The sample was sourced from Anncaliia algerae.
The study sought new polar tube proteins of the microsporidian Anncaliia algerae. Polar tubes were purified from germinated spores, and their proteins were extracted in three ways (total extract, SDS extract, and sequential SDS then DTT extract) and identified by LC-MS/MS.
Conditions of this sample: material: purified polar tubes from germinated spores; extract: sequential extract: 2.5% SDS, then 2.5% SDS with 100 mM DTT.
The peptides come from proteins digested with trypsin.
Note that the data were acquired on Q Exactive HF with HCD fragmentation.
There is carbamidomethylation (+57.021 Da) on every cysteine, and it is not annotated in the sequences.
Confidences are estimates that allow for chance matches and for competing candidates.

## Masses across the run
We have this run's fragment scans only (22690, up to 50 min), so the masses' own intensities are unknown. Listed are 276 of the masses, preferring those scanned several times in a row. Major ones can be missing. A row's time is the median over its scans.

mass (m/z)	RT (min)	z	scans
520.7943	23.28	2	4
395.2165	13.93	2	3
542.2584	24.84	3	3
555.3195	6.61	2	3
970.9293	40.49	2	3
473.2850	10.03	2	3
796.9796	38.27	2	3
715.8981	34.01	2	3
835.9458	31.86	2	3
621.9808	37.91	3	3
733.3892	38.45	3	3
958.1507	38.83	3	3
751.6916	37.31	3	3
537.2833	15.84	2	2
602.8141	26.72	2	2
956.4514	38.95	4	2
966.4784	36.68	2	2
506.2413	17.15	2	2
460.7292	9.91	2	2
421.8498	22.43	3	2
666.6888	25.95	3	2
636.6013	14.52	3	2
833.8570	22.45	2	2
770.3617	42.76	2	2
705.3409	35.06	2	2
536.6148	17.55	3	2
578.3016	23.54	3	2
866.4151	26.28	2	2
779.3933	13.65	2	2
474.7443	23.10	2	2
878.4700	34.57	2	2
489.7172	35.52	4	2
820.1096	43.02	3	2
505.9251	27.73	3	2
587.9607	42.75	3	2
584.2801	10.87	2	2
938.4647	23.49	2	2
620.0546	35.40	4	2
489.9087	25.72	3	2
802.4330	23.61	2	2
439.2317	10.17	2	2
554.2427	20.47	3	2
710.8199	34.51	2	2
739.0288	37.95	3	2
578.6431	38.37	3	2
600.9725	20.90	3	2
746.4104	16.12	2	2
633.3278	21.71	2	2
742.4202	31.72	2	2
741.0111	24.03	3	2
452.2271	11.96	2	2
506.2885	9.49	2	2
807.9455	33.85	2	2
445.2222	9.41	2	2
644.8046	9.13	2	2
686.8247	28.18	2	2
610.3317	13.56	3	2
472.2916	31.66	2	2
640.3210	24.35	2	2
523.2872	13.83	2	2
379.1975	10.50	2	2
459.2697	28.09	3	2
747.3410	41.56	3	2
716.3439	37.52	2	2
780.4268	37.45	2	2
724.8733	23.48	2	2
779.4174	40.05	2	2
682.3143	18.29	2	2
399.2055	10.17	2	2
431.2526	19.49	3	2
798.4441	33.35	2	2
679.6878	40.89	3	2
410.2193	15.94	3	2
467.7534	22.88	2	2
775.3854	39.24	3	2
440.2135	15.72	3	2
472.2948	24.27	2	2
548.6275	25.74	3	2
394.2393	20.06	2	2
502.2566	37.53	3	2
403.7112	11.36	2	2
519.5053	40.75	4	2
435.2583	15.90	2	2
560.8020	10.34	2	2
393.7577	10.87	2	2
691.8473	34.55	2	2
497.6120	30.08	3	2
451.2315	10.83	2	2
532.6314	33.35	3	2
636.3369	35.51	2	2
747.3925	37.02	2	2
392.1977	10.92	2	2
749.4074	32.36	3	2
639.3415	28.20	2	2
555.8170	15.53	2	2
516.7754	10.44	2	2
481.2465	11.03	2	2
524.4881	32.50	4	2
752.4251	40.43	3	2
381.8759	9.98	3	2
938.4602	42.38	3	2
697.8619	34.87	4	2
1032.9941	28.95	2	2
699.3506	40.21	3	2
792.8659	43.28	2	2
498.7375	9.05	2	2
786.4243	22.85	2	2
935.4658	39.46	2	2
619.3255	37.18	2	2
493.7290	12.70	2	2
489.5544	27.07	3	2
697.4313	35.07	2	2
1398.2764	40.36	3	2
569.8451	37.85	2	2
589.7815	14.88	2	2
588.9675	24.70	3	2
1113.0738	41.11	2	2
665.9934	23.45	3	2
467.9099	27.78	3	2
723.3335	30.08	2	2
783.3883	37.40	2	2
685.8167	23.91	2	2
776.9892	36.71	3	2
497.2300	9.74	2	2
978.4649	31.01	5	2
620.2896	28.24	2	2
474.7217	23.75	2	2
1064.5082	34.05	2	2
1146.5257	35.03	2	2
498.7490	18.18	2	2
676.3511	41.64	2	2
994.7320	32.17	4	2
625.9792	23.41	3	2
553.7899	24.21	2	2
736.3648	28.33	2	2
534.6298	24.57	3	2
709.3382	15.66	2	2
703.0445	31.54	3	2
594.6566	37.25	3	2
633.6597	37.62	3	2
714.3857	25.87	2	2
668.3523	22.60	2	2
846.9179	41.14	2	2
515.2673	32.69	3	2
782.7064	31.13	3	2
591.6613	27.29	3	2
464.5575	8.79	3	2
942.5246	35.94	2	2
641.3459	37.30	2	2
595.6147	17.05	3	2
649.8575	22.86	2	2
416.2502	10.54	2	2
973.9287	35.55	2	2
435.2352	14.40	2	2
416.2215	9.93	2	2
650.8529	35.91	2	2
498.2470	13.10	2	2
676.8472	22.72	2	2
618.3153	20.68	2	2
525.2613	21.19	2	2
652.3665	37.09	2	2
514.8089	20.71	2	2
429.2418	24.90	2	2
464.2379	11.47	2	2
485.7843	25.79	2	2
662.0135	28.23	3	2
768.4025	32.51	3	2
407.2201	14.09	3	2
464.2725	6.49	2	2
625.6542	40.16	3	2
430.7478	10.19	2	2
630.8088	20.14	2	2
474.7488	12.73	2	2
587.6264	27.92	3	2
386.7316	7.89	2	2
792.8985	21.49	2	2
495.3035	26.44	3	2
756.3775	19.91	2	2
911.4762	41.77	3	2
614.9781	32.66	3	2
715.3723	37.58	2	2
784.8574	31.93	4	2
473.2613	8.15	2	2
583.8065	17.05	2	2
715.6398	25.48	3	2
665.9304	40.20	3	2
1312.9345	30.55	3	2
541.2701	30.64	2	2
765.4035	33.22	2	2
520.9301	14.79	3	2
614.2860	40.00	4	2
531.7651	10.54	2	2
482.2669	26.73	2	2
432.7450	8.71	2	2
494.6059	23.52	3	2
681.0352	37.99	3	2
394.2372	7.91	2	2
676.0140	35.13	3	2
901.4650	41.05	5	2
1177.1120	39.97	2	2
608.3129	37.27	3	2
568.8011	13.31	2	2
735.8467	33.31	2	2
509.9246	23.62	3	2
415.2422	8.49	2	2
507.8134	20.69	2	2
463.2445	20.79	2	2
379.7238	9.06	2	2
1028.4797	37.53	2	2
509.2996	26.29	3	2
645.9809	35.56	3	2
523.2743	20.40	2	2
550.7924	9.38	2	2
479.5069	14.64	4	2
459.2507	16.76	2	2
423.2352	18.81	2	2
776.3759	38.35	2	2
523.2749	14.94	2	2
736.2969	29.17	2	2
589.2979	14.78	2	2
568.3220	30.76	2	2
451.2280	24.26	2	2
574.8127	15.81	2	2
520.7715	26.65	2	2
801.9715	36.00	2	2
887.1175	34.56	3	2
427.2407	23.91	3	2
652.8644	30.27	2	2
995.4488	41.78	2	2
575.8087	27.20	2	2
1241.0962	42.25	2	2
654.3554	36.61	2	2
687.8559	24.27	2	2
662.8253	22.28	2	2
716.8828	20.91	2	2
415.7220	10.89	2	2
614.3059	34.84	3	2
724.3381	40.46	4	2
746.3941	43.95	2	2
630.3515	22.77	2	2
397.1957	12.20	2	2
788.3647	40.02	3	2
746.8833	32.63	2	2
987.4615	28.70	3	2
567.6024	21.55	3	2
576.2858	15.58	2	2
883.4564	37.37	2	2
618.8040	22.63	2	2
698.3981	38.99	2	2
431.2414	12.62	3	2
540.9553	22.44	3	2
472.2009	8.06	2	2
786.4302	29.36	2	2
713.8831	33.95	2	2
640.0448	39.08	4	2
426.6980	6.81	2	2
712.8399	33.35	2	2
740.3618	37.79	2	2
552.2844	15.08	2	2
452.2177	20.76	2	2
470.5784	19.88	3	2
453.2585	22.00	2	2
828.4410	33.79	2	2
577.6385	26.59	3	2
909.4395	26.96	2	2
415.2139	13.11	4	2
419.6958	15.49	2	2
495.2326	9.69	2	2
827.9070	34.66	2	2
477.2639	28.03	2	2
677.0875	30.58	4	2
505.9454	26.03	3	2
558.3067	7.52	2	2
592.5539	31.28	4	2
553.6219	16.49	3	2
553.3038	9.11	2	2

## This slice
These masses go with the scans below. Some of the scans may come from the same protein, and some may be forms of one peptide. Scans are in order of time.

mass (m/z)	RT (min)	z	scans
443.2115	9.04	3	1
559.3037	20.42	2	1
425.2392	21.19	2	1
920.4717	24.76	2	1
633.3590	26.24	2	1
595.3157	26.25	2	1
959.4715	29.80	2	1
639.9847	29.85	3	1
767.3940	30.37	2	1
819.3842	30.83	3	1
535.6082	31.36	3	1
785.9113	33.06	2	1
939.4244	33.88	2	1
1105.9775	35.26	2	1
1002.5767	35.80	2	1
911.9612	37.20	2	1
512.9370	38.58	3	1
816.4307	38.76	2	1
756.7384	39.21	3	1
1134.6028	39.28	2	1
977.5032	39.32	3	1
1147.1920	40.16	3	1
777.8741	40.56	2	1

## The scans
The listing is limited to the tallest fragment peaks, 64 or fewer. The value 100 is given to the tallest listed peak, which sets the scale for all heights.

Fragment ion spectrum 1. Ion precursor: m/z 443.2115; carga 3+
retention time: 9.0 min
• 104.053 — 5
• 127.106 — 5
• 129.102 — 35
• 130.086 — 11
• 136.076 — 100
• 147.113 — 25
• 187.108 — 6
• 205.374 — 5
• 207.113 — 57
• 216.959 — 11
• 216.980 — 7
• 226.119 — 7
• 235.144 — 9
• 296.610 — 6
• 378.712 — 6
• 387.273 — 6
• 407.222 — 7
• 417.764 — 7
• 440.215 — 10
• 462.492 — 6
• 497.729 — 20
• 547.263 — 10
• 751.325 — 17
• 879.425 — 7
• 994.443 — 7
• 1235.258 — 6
Explained peaks:
y1+ +K 147.113
y6+ 751.325
y7+ +K 879.425
y7++ 440.215
y8+ +D 994.443
y8++ 497.729
y9++ +V 547.263
y1-H2O+ 129.102
y1-NH3+ 130.086
a2+ 207.113
imm Y 136.076
First choice: AYVDKCDETVK
Estimated confidence: high, 99%
Source protein: Piwi domain-containing protein (H312_02662, A0A059EYV7)

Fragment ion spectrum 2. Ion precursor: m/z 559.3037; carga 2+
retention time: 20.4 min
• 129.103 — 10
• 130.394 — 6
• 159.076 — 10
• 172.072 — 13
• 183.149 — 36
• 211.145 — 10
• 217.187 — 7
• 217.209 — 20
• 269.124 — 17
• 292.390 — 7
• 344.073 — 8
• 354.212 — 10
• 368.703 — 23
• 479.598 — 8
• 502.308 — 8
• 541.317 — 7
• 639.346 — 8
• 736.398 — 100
Explained peaks:
y5+ 639.346
y6+ +P 736.398
y6++ 368.703
b2+ +GN 172.072
b3+ +P 269.124
int. PL-CO 183.149
int. PL 211.145
First choice: GNPLPSTYLR
Estimated confidence: fairly high, 90%
Source protein: Ribosomal protein L21e (H312_00787, A0A059F3R4)

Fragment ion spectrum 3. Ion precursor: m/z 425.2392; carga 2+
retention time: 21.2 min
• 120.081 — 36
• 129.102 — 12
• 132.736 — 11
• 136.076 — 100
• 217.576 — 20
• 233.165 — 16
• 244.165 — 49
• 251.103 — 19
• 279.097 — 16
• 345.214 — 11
Explained peaks:
y2+ +PK 244.165
y3+ +T 345.214
b2+ +YD 279.097
y1-H2O+ 129.102
a2+ 251.103
imm Y 136.076
First choice: YDLLTPK
Estimated confidence: high, 98%
Source protein: phenylalanine--tRNA ligase (H312_01676, A0A059F0S2)

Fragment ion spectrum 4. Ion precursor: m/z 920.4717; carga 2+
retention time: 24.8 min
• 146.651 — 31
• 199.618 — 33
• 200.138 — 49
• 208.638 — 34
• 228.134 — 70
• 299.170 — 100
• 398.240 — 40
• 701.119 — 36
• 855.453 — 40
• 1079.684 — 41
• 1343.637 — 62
Explained peaks:
y8+ 855.453
y14+ 1343.637
b2+ +NI 228.134
b3+ +A 299.170
b4+ +V 398.240
a2+ 200.138
First choice: NIAVVTSGGDAPGMNPAIR
Estimated confidence: fairly high, 90%
Source protein: 6-phosphofructokinase (H312_02188, A0A059EZS9)

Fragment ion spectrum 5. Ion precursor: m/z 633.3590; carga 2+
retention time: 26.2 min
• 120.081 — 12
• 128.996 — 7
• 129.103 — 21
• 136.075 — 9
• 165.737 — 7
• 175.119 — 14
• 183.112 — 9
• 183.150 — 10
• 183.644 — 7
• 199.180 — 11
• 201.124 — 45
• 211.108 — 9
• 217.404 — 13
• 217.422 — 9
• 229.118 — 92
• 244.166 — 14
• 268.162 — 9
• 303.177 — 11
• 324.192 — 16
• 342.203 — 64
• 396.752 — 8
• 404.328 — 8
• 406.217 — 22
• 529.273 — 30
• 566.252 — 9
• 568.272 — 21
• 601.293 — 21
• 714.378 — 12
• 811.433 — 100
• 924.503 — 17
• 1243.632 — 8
Explained peaks:
y2+ +PK 244.166
y6+ 601.293
y7+ +L 714.378
y8+ +P 811.433
y8++ 406.217
b2+ +EV 229.118
b3+ +I 342.203
y1-H2O+ 129.103
b2-H2O+ 211.108
b3-H2O+ 324.192
a2+ 201.124
int. PLGGNE 568.272
First choice: EVIIPLGGNEPK
Estimated confidence: high, 99%
Source protein: Ribosomal protein L21e (H312_00787, A0A059F3R4)

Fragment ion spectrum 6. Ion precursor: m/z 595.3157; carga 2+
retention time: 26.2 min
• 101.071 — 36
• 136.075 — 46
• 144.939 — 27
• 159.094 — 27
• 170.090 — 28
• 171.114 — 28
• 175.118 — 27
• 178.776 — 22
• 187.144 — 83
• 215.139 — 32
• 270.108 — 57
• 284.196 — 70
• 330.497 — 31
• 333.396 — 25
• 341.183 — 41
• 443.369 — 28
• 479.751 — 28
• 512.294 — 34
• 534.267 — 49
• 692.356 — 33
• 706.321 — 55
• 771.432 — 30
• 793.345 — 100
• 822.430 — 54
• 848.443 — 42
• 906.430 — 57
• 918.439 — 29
Explained peaks:
y4+ 534.267
y6+ +GD 706.321
y7+ +S 793.345
y8+ +L 906.430
b2+ +LG 171.114
b3+ +I 284.196
First choice: LGILSGDLCNK
Estimated confidence: high, 99%
Source protein: phenylalanine--tRNA ligase (H312_01676, A0A059F0S2)

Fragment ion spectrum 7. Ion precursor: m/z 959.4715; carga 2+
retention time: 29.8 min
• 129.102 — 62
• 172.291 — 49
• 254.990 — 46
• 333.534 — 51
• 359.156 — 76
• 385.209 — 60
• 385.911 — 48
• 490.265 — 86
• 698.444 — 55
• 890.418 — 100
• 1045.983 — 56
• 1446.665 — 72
Explained peaks:
y4+ 490.265
y8+ 890.418
b3+ +DKD 359.156
First choice: DKDISVEQLGIDDSIDR
Estimated confidence: low, 60%
Could also be: none of these - low, 40%
Source protein: Uncharacterized protein (H312_01101, A0A059F2N8), if the peptide is right

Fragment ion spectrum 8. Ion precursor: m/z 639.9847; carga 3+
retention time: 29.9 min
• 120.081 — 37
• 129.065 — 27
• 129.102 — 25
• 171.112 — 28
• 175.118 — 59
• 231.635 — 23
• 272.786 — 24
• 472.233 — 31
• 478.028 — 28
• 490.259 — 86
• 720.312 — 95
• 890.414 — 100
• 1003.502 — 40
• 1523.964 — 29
Explained peaks:
y1+ +R 175.118
y4+ +SID 490.259
y6+ +DD 720.312
y8+ +GI 890.414
y9+ +L 1003.502
b4+ 472.233
int. LG 171.112
First choice: DKDISVEQLGIDDSIDR
Estimated confidence: fairly high, 90%
Source protein: Uncharacterized protein (H312_01101, A0A059F2N8)

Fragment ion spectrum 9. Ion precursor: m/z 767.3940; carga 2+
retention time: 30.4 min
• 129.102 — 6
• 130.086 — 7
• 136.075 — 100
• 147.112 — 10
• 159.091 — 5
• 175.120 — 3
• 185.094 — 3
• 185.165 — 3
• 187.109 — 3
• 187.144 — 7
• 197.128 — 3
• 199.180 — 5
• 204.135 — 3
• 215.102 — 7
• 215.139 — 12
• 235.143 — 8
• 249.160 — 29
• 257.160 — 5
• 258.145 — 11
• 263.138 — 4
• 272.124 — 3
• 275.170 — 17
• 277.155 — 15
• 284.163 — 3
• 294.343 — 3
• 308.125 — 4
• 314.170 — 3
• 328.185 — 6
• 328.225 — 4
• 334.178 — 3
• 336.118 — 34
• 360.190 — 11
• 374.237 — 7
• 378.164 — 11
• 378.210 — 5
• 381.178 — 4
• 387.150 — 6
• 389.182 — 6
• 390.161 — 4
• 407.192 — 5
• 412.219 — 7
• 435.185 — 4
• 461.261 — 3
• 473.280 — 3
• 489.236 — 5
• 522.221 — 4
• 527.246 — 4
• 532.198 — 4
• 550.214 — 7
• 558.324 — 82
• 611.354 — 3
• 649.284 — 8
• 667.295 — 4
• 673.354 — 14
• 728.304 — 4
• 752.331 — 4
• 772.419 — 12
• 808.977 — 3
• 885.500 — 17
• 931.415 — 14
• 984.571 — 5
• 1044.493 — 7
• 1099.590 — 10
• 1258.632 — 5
Explained peaks:
y1+ +K 147.112
y2+ +Q 275.170
y3+ +V 374.237
y5+ +PS 558.324
y6+ +D 673.354
y7+ +V 772.419
y8+ +I 885.500
y9+ +V 984.571
y10+ +D 1099.590
b3+ +GDY 336.118
b4+ +V 435.185
b5+ +D 550.214
b6+ +V 649.284
y1-H2O+ 129.102
y1-NH3+ 130.086
y2-H2O+ 257.160
y2-NH3+ 258.145
b5-H2O+ 532.198
a3+ 308.125
a4+ 407.192
a5+ 522.221
int. SV 187.109
int. VD 215.102
int. YV-CO 235.143
int. YV 263.138
int. VDV 314.170
int. DVI 328.185
int. DYV 378.164
int. PSVQ 412.219
imm Y 136.075
First choice: GDYVDVIVDPSVQK
Estimated confidence: high, 99%
Source protein: Ribosomal protein L21e (H312_00787, A0A059F3R4)

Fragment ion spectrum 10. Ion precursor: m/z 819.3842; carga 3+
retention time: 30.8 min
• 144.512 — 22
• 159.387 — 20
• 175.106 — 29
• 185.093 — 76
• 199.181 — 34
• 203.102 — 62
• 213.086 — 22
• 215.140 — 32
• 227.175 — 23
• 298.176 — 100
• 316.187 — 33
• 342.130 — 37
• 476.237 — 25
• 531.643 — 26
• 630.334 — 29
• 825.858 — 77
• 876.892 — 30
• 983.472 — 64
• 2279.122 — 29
Explained peaks:
y5+ 630.334
y8+ +SHE 983.472
y13++ 825.858
b2+ +TT 203.102
b3+ +L 316.187
b2-H2O+ 185.093
b3-H2O+ 298.176
a2+ 175.106
int. LL-CO 199.181
int. PD 213.086
int. TL 215.140
int. LL 227.175
int. PDE 342.130
First choice: TTLLEFTPDEYYSHENNINR
Estimated confidence: fairly high, 90%
Source protein: Uncharacterized protein (H312_00867, A0A059F3X5)

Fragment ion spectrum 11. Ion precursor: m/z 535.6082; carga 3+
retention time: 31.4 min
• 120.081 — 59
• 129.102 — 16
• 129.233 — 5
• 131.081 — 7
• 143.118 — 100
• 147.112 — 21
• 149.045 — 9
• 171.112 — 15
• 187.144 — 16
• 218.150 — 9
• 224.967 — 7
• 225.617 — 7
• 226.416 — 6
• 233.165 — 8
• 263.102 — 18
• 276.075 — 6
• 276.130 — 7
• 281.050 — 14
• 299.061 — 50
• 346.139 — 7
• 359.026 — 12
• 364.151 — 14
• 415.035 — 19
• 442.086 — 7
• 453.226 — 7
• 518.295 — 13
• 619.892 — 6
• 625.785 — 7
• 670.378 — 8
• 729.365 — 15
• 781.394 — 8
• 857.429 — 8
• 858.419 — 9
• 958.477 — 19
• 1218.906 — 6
Explained peaks:
y1+ +K 147.112
y2+ +A 218.150
y6+ 729.365
y7+ +Q 857.429
y8+ +T 958.477
b2+ +GI 171.112
y1-H2O+ 129.102
a2+ 143.118
int. FD 263.102
int. FDT-H2O 346.139
int. FDT 364.151
imm F 120.081
First choice: GIFDTLTQCTHIAK
Estimated confidence: fairly high, 90%
Source protein: Ribonucleoside-diphosphate reductase (H312_00413, A0A059F5B9)

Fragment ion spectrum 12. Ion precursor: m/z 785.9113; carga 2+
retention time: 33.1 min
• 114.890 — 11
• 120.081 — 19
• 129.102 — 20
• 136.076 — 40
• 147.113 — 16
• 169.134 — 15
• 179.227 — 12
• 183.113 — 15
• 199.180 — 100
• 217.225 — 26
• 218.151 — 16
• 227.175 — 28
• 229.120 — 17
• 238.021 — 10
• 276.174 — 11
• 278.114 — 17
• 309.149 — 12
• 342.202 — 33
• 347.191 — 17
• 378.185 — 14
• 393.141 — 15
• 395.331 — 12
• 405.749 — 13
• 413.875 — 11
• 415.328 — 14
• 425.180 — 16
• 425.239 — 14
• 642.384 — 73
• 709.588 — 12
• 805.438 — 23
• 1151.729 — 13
Explained peaks:
y1+ +K 147.113
y2+ +A 218.151
y3+ +E 347.191
y6+ +PVV 642.384
y7+ +Y 805.438
b2+ +II 227.175
b3+ +D 342.202
y1-H2O+ 129.102
a2+ 199.180
int. ID 229.120
int. YN 278.114
int. DYN 393.141
int. YNF 425.180
int. PVVE 425.239
imm F 120.081
imm Y 136.076
First choice: IIDYNFYPVVEAK
Estimated confidence: high, 99%
Source protein: Ribonucleoside-diphosphate reductase (H312_00413, A0A059F5B9)

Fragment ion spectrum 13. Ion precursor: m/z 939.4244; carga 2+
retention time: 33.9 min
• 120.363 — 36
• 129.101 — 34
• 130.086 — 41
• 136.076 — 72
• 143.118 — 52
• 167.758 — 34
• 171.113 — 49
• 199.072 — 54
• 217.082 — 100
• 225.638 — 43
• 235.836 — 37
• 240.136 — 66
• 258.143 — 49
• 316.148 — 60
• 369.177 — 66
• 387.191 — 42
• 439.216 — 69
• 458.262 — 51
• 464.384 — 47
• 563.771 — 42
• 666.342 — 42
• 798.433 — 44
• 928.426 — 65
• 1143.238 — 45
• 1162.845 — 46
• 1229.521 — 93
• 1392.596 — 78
Explained peaks:
y3+ +YEK 439.216
y5+ +NL 666.342
y7+ +FD 928.426
y10+ +GDE 1229.521
y11+ +Y 1392.596
b2+ +GL 171.113
b3+ +S 258.143
b4+ +E 387.191
y1-H2O+ 129.101
y1-NH3+ 130.086
b3-H2O+ 240.136
b4-H2O+ 369.177
a2+ 143.118
int. SE-H2O 199.072
int. SE 217.082
int. SEV 316.148
imm Y 136.076
First choice: GLSEVYGDEFDNLYEK
Estimated confidence: high, 99%
Source protein: Ribonucleoside-diphosphate reductase (H312_00413, A0A059F5B9)

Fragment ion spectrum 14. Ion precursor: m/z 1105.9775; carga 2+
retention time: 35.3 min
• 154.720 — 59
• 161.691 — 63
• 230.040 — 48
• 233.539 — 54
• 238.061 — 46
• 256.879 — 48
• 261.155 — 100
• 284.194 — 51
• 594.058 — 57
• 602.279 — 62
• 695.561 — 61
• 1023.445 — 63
Explained peaks:
y2+ +NK 261.155
y8+ 1023.445
b3+ +LGL 284.194
y5-NH3+ 602.279
First choice: LGLADCEQDWCMLQTENK
Estimated confidence: low, 60%
Could also be: none of these - low, 40%
Source protein: Uncharacterized protein (H312_01101, A0A059F2N8), if the peptide is right

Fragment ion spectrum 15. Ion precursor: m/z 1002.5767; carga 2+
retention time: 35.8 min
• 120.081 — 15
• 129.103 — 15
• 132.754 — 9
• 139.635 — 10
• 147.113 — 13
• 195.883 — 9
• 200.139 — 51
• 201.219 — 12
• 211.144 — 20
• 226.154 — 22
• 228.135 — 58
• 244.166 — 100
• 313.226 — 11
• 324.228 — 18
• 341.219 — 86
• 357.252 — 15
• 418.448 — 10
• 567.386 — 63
Explained peaks:
y1+ +K 147.113
y2+ +P 244.166
y3+ +I 357.252
y5+ +PI 567.386
b2+ +NL 228.135
b3+ +L 341.219
y1-H2O+ 129.103
y2-H2O+ 226.154
a2+ 200.139
a3+ 313.226
int. IP 211.144
int. IPI 324.228
First choice: NLLIQNEGSIQNIPIIPK
Estimated confidence: fairly high, 90%
Source protein: Ribonucleoside-diphosphate reductase (H312_00413, A0A059F5B9)

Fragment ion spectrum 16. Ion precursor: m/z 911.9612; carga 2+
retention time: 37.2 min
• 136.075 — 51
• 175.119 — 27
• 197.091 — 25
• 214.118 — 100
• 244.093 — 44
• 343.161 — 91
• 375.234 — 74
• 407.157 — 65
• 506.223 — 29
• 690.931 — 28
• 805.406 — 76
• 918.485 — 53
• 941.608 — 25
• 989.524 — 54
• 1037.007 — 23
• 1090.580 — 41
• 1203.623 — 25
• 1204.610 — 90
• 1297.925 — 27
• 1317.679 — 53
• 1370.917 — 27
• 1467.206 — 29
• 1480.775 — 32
Explained peaks:
y1+ +R 175.119
y3+ +SI 375.234
y7+ 805.406
y8+ +I 918.485
y9+ +A 989.524
y10+ +T 1090.580
y11+ +N 1204.610
y12+ +L 1317.679
y13+ +Y 1480.775
b2+ +VN 214.118
b3+ +E 343.161
b4+ +Y 506.223
b2-NH3+ 197.091
int. NE 244.093
int. NEY 407.157
imm Y 136.075
First choice: VNEYLNTAIDSLDSIR
Estimated confidence: high, 99%
Source protein: Uncharacterized protein (H312_00867, A0A059F3X5)

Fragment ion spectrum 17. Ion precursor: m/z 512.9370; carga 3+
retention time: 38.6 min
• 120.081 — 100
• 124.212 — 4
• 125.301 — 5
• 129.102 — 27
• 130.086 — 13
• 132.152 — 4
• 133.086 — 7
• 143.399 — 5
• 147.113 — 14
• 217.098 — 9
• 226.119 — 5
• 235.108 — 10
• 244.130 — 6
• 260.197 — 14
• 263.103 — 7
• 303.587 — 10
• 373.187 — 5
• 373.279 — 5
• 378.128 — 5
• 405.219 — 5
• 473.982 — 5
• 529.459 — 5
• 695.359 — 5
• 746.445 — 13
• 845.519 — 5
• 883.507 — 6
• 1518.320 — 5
Explained peaks:
y1+ +K 147.113
y2+ +L 260.197
y3+ +L 373.279
y6+ +MEI 746.445
y7+ +V 845.519
y12++ 695.359
b2+ +FD 263.103
b3+ +D 378.128
y1-H2O+ 129.102
y1-NH3+ 130.086
a2+ 235.108
int. DK 244.130
imm F 120.081
First choice: FDDADKVMEILLK
Estimated confidence: high, 99%
Source protein: 6-phosphofructokinase (H312_02188, A0A059EZS9)

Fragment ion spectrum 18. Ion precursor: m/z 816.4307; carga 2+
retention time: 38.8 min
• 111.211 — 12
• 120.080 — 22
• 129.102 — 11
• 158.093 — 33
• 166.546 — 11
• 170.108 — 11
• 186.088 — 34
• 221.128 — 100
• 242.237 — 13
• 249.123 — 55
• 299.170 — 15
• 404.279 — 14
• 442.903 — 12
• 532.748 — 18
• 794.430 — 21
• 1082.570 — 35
Explained peaks:
y10+ 1082.570
b2+ +TF 249.123
y1-H2O+ 129.102
a2+ 221.128
imm F 120.080
First choice: TFTSLSTDAFSTLLK
Estimated confidence: low, 60%
Could also be: none of these - low, 40%
Source protein: 6-phosphofructokinase (H312_02188, A0A059EZS9), if the peptide is right

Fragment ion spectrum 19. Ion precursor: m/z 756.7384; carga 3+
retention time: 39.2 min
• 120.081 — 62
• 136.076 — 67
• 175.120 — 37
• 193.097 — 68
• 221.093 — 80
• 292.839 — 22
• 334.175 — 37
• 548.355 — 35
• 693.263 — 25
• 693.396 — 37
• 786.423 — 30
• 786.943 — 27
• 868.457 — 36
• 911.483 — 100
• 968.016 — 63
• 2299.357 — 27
Explained peaks:
y1+ +R 175.120
y4+ +LFL 548.355
y11++ 693.396
y13++ +GE 786.423
y15++ +SY 911.483
y16++ +L 968.016
b2+ +GY 221.093
b3+ +L 334.175
a2+ 193.097
imm F 120.081
imm Y 136.076
First choice: GYLLSYGEVIERPQDLFLR
Estimated confidence: fairly high, 90%
Source protein: Ribonucleoside-diphosphate reductase (H312_00413, A0A059F5B9)

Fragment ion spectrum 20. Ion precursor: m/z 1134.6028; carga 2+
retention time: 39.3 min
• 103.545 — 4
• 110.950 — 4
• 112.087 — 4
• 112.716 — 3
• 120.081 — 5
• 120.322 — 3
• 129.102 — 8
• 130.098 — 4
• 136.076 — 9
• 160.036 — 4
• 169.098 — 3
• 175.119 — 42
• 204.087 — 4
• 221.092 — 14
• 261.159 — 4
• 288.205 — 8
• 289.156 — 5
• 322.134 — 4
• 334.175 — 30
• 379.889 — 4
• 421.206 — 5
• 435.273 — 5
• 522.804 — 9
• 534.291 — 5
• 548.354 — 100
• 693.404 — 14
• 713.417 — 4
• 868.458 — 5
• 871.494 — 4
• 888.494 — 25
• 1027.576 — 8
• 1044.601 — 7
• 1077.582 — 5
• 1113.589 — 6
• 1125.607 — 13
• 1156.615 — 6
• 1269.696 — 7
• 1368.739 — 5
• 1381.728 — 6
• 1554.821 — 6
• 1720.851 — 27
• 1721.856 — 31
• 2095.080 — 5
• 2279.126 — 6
Same neutral mass as scan 19, at another charge and at about the same time. Recurring here: scan 19's b2+, b3+, y1+, y4+ and y11++.
Explained peaks:
y1+ +R 175.119
y2+ +L 288.205
y3+ +F 435.273
y4+ +L 548.354
y7+ +PQD 888.494
y8+ +R 1044.601
y11++ +VIE 693.404
b2+ +GY 221.092
b3+ +L 334.175
b5+ +LS 534.291
b15+ 1720.851
y8-NH3+ 1027.576
y9-NH3+ 1156.615
y10-NH3+ 1269.696
y13-NH3+ 1554.821
p-H2O++ 1125.607
int. LF 261.159
int. LSYG 421.206
imm R-NH3 112.087
imm F 120.081
imm Y 136.076
b15+ isotope 1721.856
First choice: GYLLSYGEVIERPQDLFLR
Estimated confidence: high, 99%
Source protein: Ribonucleoside-diphosphate reductase (H312_00413, A0A059F5B9)

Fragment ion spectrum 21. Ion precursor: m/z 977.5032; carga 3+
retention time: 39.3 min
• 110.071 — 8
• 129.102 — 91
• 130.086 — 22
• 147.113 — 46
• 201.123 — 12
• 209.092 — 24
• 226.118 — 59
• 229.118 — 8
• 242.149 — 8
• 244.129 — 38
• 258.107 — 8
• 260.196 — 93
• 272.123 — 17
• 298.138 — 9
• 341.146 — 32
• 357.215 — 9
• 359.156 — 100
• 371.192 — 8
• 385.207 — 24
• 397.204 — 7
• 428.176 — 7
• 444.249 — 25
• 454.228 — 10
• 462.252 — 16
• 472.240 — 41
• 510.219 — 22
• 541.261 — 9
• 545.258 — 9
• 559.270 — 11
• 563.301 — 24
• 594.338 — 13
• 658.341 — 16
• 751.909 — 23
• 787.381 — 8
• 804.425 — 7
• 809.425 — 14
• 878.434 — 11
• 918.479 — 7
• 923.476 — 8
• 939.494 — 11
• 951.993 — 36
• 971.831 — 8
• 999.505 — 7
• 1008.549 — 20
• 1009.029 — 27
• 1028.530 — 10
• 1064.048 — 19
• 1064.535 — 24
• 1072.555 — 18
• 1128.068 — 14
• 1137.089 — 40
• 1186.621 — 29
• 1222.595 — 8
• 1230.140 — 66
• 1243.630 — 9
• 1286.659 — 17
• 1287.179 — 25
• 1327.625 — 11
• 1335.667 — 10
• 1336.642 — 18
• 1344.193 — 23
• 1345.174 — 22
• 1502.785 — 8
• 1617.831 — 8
Explained peaks:
y1+ +K 147.113
y2+ +I 260.196
y4+ +SD 462.252
y5+ +T 563.301
y8+ +NQL 918.479
y10++ +RI 594.338
y13++ +SID 751.909
y14+ +D 1617.831
y14++ 809.425
y16++ +ID 923.476
y17++ +G 951.993
y18++ +L 1008.549
y19++ +Q 1072.555
y20++ +E 1137.089
y21++ +V 1186.621
y22++ +S 1230.140
y23++ +I 1286.659
y24++ +D 1344.193
b2+ +DK 244.129
b3+ +D 359.156
b4+ +I 472.240
b5+ +S 559.270
b6+ +V 658.341
b7+ +E 787.381
b9+ +QL 1028.530
b19++ 1064.048
b20++ +Q 1128.068
y1-H2O+ 129.102
y1-NH3+ 130.086
y3-H2O+ 357.215
y4-H2O+ 444.249
y24-NH3++ 1335.667
b2-H2O+ 226.118
b3-H2O+ 341.146
b4-H2O+ 454.228
b5-H2O+ 541.261
b24-NH3++ 1327.625
p-NH3+++ 971.831
int. IS 201.123
int. DI 229.118
int. QL 242.149
int. EQ 258.107
int. EQL 371.192
First choice: DKDISVEQLGIDDSIDRINQLTSDIK
Estimated confidence: high, 99%
Source protein: Uncharacterized protein (H312_01101, A0A059F2N8)

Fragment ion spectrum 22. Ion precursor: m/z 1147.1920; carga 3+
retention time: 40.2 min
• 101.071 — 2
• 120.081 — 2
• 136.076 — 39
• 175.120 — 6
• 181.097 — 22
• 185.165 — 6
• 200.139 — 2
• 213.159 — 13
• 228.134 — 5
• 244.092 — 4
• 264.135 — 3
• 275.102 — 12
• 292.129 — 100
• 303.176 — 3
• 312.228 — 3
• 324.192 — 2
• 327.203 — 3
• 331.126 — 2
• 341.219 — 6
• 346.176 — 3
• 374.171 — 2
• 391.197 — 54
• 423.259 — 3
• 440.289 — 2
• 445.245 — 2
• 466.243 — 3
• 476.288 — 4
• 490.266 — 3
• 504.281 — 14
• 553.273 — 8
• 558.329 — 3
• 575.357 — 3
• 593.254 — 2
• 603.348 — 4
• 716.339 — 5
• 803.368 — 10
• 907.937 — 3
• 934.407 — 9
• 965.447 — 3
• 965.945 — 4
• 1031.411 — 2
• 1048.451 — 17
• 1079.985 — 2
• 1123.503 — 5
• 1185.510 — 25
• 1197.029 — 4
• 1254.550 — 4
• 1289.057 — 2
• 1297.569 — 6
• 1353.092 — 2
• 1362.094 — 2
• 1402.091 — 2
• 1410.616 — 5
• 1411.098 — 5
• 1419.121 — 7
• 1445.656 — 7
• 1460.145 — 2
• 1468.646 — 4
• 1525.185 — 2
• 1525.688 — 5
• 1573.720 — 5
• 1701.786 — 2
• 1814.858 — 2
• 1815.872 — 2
Explained peaks:
y1+ +R 175.120
y2+ +Q 303.176
y3+ +Y 466.243
y4+ +S 553.273
y5+ +Y 716.339
y6+ +S 803.368
y7+ +M 934.407
y8+ +N 1048.451
y9+ +H 1185.510
y9++ 593.254
y11+ +FI 1445.656
y12+ +Q 1573.720
y13+ +Q 1701.786
y14+ +L 1814.858
y14++ 907.937
y15++ +D 965.447
y17++ +ND 1079.985
y18++ +S 1123.503
y19++ +F 1197.029
y21++ +SN 1297.569
y22++ +E 1362.094
y23++ +N 1419.121
y24++ +V 1468.646
y25++ +L 1525.185
b2+ +YQ 292.129
b3+ +V 391.197
b4+ +L 504.281
b5+ +V 603.348
y8-NH3+ 1031.411
y21-NH3++ 1289.057
y22-H2O++ 1353.092
y23-NH3++ 1410.616
y24-NH3++ 1460.145
b2-NH3+ 275.102
b3-NH3+ 374.171
a2+ 264.135
a4+ 476.288
a5+ 575.357
int. VL-CO 185.165
int. QV-CO 200.139
int. VL 213.159
int. QV 228.134
int. NE 244.092
int. VLV 312.228
int. LVN 327.203
int. NES 331.126
int. QVL 341.219
int. QVLV 440.289
imm Q 101.071
imm F 120.081
imm Y 136.076
y15++ isotope 965.945
y25++ isotope 1525.688
y14+ isotope 1815.872
First choice: YQVLVNESNFSNDDLQQFIHNMSYSYQR
Estimated confidence: high, 99%
Source protein: Piwi domain-containing protein (H312_02662, A0A059EYV7)

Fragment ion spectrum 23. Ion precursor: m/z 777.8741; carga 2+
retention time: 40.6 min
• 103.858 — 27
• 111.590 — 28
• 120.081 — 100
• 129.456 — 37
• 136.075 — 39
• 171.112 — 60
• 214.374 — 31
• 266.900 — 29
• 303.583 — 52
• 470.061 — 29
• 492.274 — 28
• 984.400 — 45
Explained peaks:
y7+ 984.400
b2+ +GL 171.112
imm F 120.081
First choice: GLLSSLDCFLNCR
Estimated confidence: low, 60%
Could also be: none of these - low, 40%
Source protein: phenylalanine--tRNA ligase (H312_01676, A0A059F0S2), if the peptide is right

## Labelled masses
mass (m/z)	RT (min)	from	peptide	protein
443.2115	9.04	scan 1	AYVDKCDETVK	Piwi domain-containing protein (A0A059EYV7)
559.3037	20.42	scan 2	GNPLPSTYLR	Ribosomal protein L21e (A0A059F3R4)
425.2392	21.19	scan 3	YDLLTPK	phenylalanine--tRNA ligase (A0A059F0S2)
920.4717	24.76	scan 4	NIAVVTSGGDAPGMNPAIR	6-phosphofructokinase (A0A059EZS9)
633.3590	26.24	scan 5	EVIIPLGGNEPK	Ribosomal protein L21e (A0A059F3R4)
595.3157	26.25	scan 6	LGILSGDLCNK	phenylalanine--tRNA ligase (A0A059F0S2)
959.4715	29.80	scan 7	DKDISVEQLGIDDSIDR (uncertain)	Uncharacterized protein (A0A059F2N8), if the peptide is right
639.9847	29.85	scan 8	DKDISVEQLGIDDSIDR	Uncharacterized protein (A0A059F2N8)
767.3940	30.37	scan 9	GDYVDVIVDPSVQK	Ribosomal protein L21e (A0A059F3R4)
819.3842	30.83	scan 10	TTLLEFTPDEYYSHENNINR	Uncharacterized protein (A0A059F3X5)
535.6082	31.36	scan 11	GIFDTLTQCTHIAK	Ribonucleoside-diphosphate reductase (A0A059F5B9)
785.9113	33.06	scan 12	IIDYNFYPVVEAK	Ribonucleoside-diphosphate reductase (A0A059F5B9)
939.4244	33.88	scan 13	GLSEVYGDEFDNLYEK	Ribonucleoside-diphosphate reductase (A0A059F5B9)
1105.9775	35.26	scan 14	LGLADCEQDWCMLQTENK (uncertain)	Uncharacterized protein (A0A059F2N8), if the peptide is right
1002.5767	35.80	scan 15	NLLIQNEGSIQNIPIIPK	Ribonucleoside-diphosphate reductase (A0A059F5B9)
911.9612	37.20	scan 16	VNEYLNTAIDSLDSIR	Uncharacterized protein (A0A059F3X5)
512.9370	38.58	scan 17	FDDADKVMEILLK	6-phosphofructokinase (A0A059EZS9)
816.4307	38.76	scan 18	TFTSLSTDAFSTLLK (uncertain)	6-phosphofructokinase (A0A059EZS9), if the peptide is right
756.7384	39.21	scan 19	GYLLSYGEVIERPQDLFLR	Ribonucleoside-diphosphate reductase (A0A059F5B9)
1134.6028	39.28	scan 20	GYLLSYGEVIERPQDLFLR	Ribonucleoside-diphosphate reductase (A0A059F5B9)
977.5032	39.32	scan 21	DKDISVEQLGIDDSIDRINQLTSDIK	Uncharacterized protein (A0A059F2N8)
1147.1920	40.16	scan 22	YQVLVNESNFSNDDLQQFIHNMSYSYQR	Piwi domain-containing protein (A0A059EYV7)
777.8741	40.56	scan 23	GLLSSLDCFLNCR (uncertain)	phenylalanine--tRNA ligase (A0A059F0S2), if the peptide is right

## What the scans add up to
- Scans 1 and 22: 2 peptides of Piwi domain-containing protein (H312_02662, A0A059EYV7). These scans cover residues 31-58 and 81-91 of its 106 residues.
- Scans 2, 5 and 9: 3 peptides of Ribosomal protein L21e (H312_00787, A0A059F3R4). These scans cover residues 22-31, 36-49 and 138-149 of its 160 residues.
- Scans 3 and 6: 2 peptides of phenylalanine--tRNA ligase (H312_01676, A0A059F0S2). These scans cover residues 44-50 and 503-513 of its 538 residues. Scan 23 may belong here too.
- Scans 4 and 17: 2 peptides of 6-phosphofructokinase (H312_02188, A0A059EZS9). These scans cover residues 106-124 and 554-566 of its 826 residues. Scan 18 may belong here too.
- Scans 8 and 21: 2 peptides of Uncharacterized protein (H312_01101, A0A059F2N8). These scans cover residues 276-301 of its 404 residues. Scans 7 and 14 may belong here too.
- Scans 10 and 16: 2 peptides of Uncharacterized protein (H312_00867, A0A059F3X5). These scans cover residues 46-65 and 108-123 of its 183 residues.
- Scans 11, 12, 13, 15, 19 and 20: 5 peptides of Ribonucleoside-diphosphate reductase (H312_00413, A0A059F5B9). These scans cover residues 146-164, 221-234, 348-363, 492-504 and 669-686 of its 791 residues.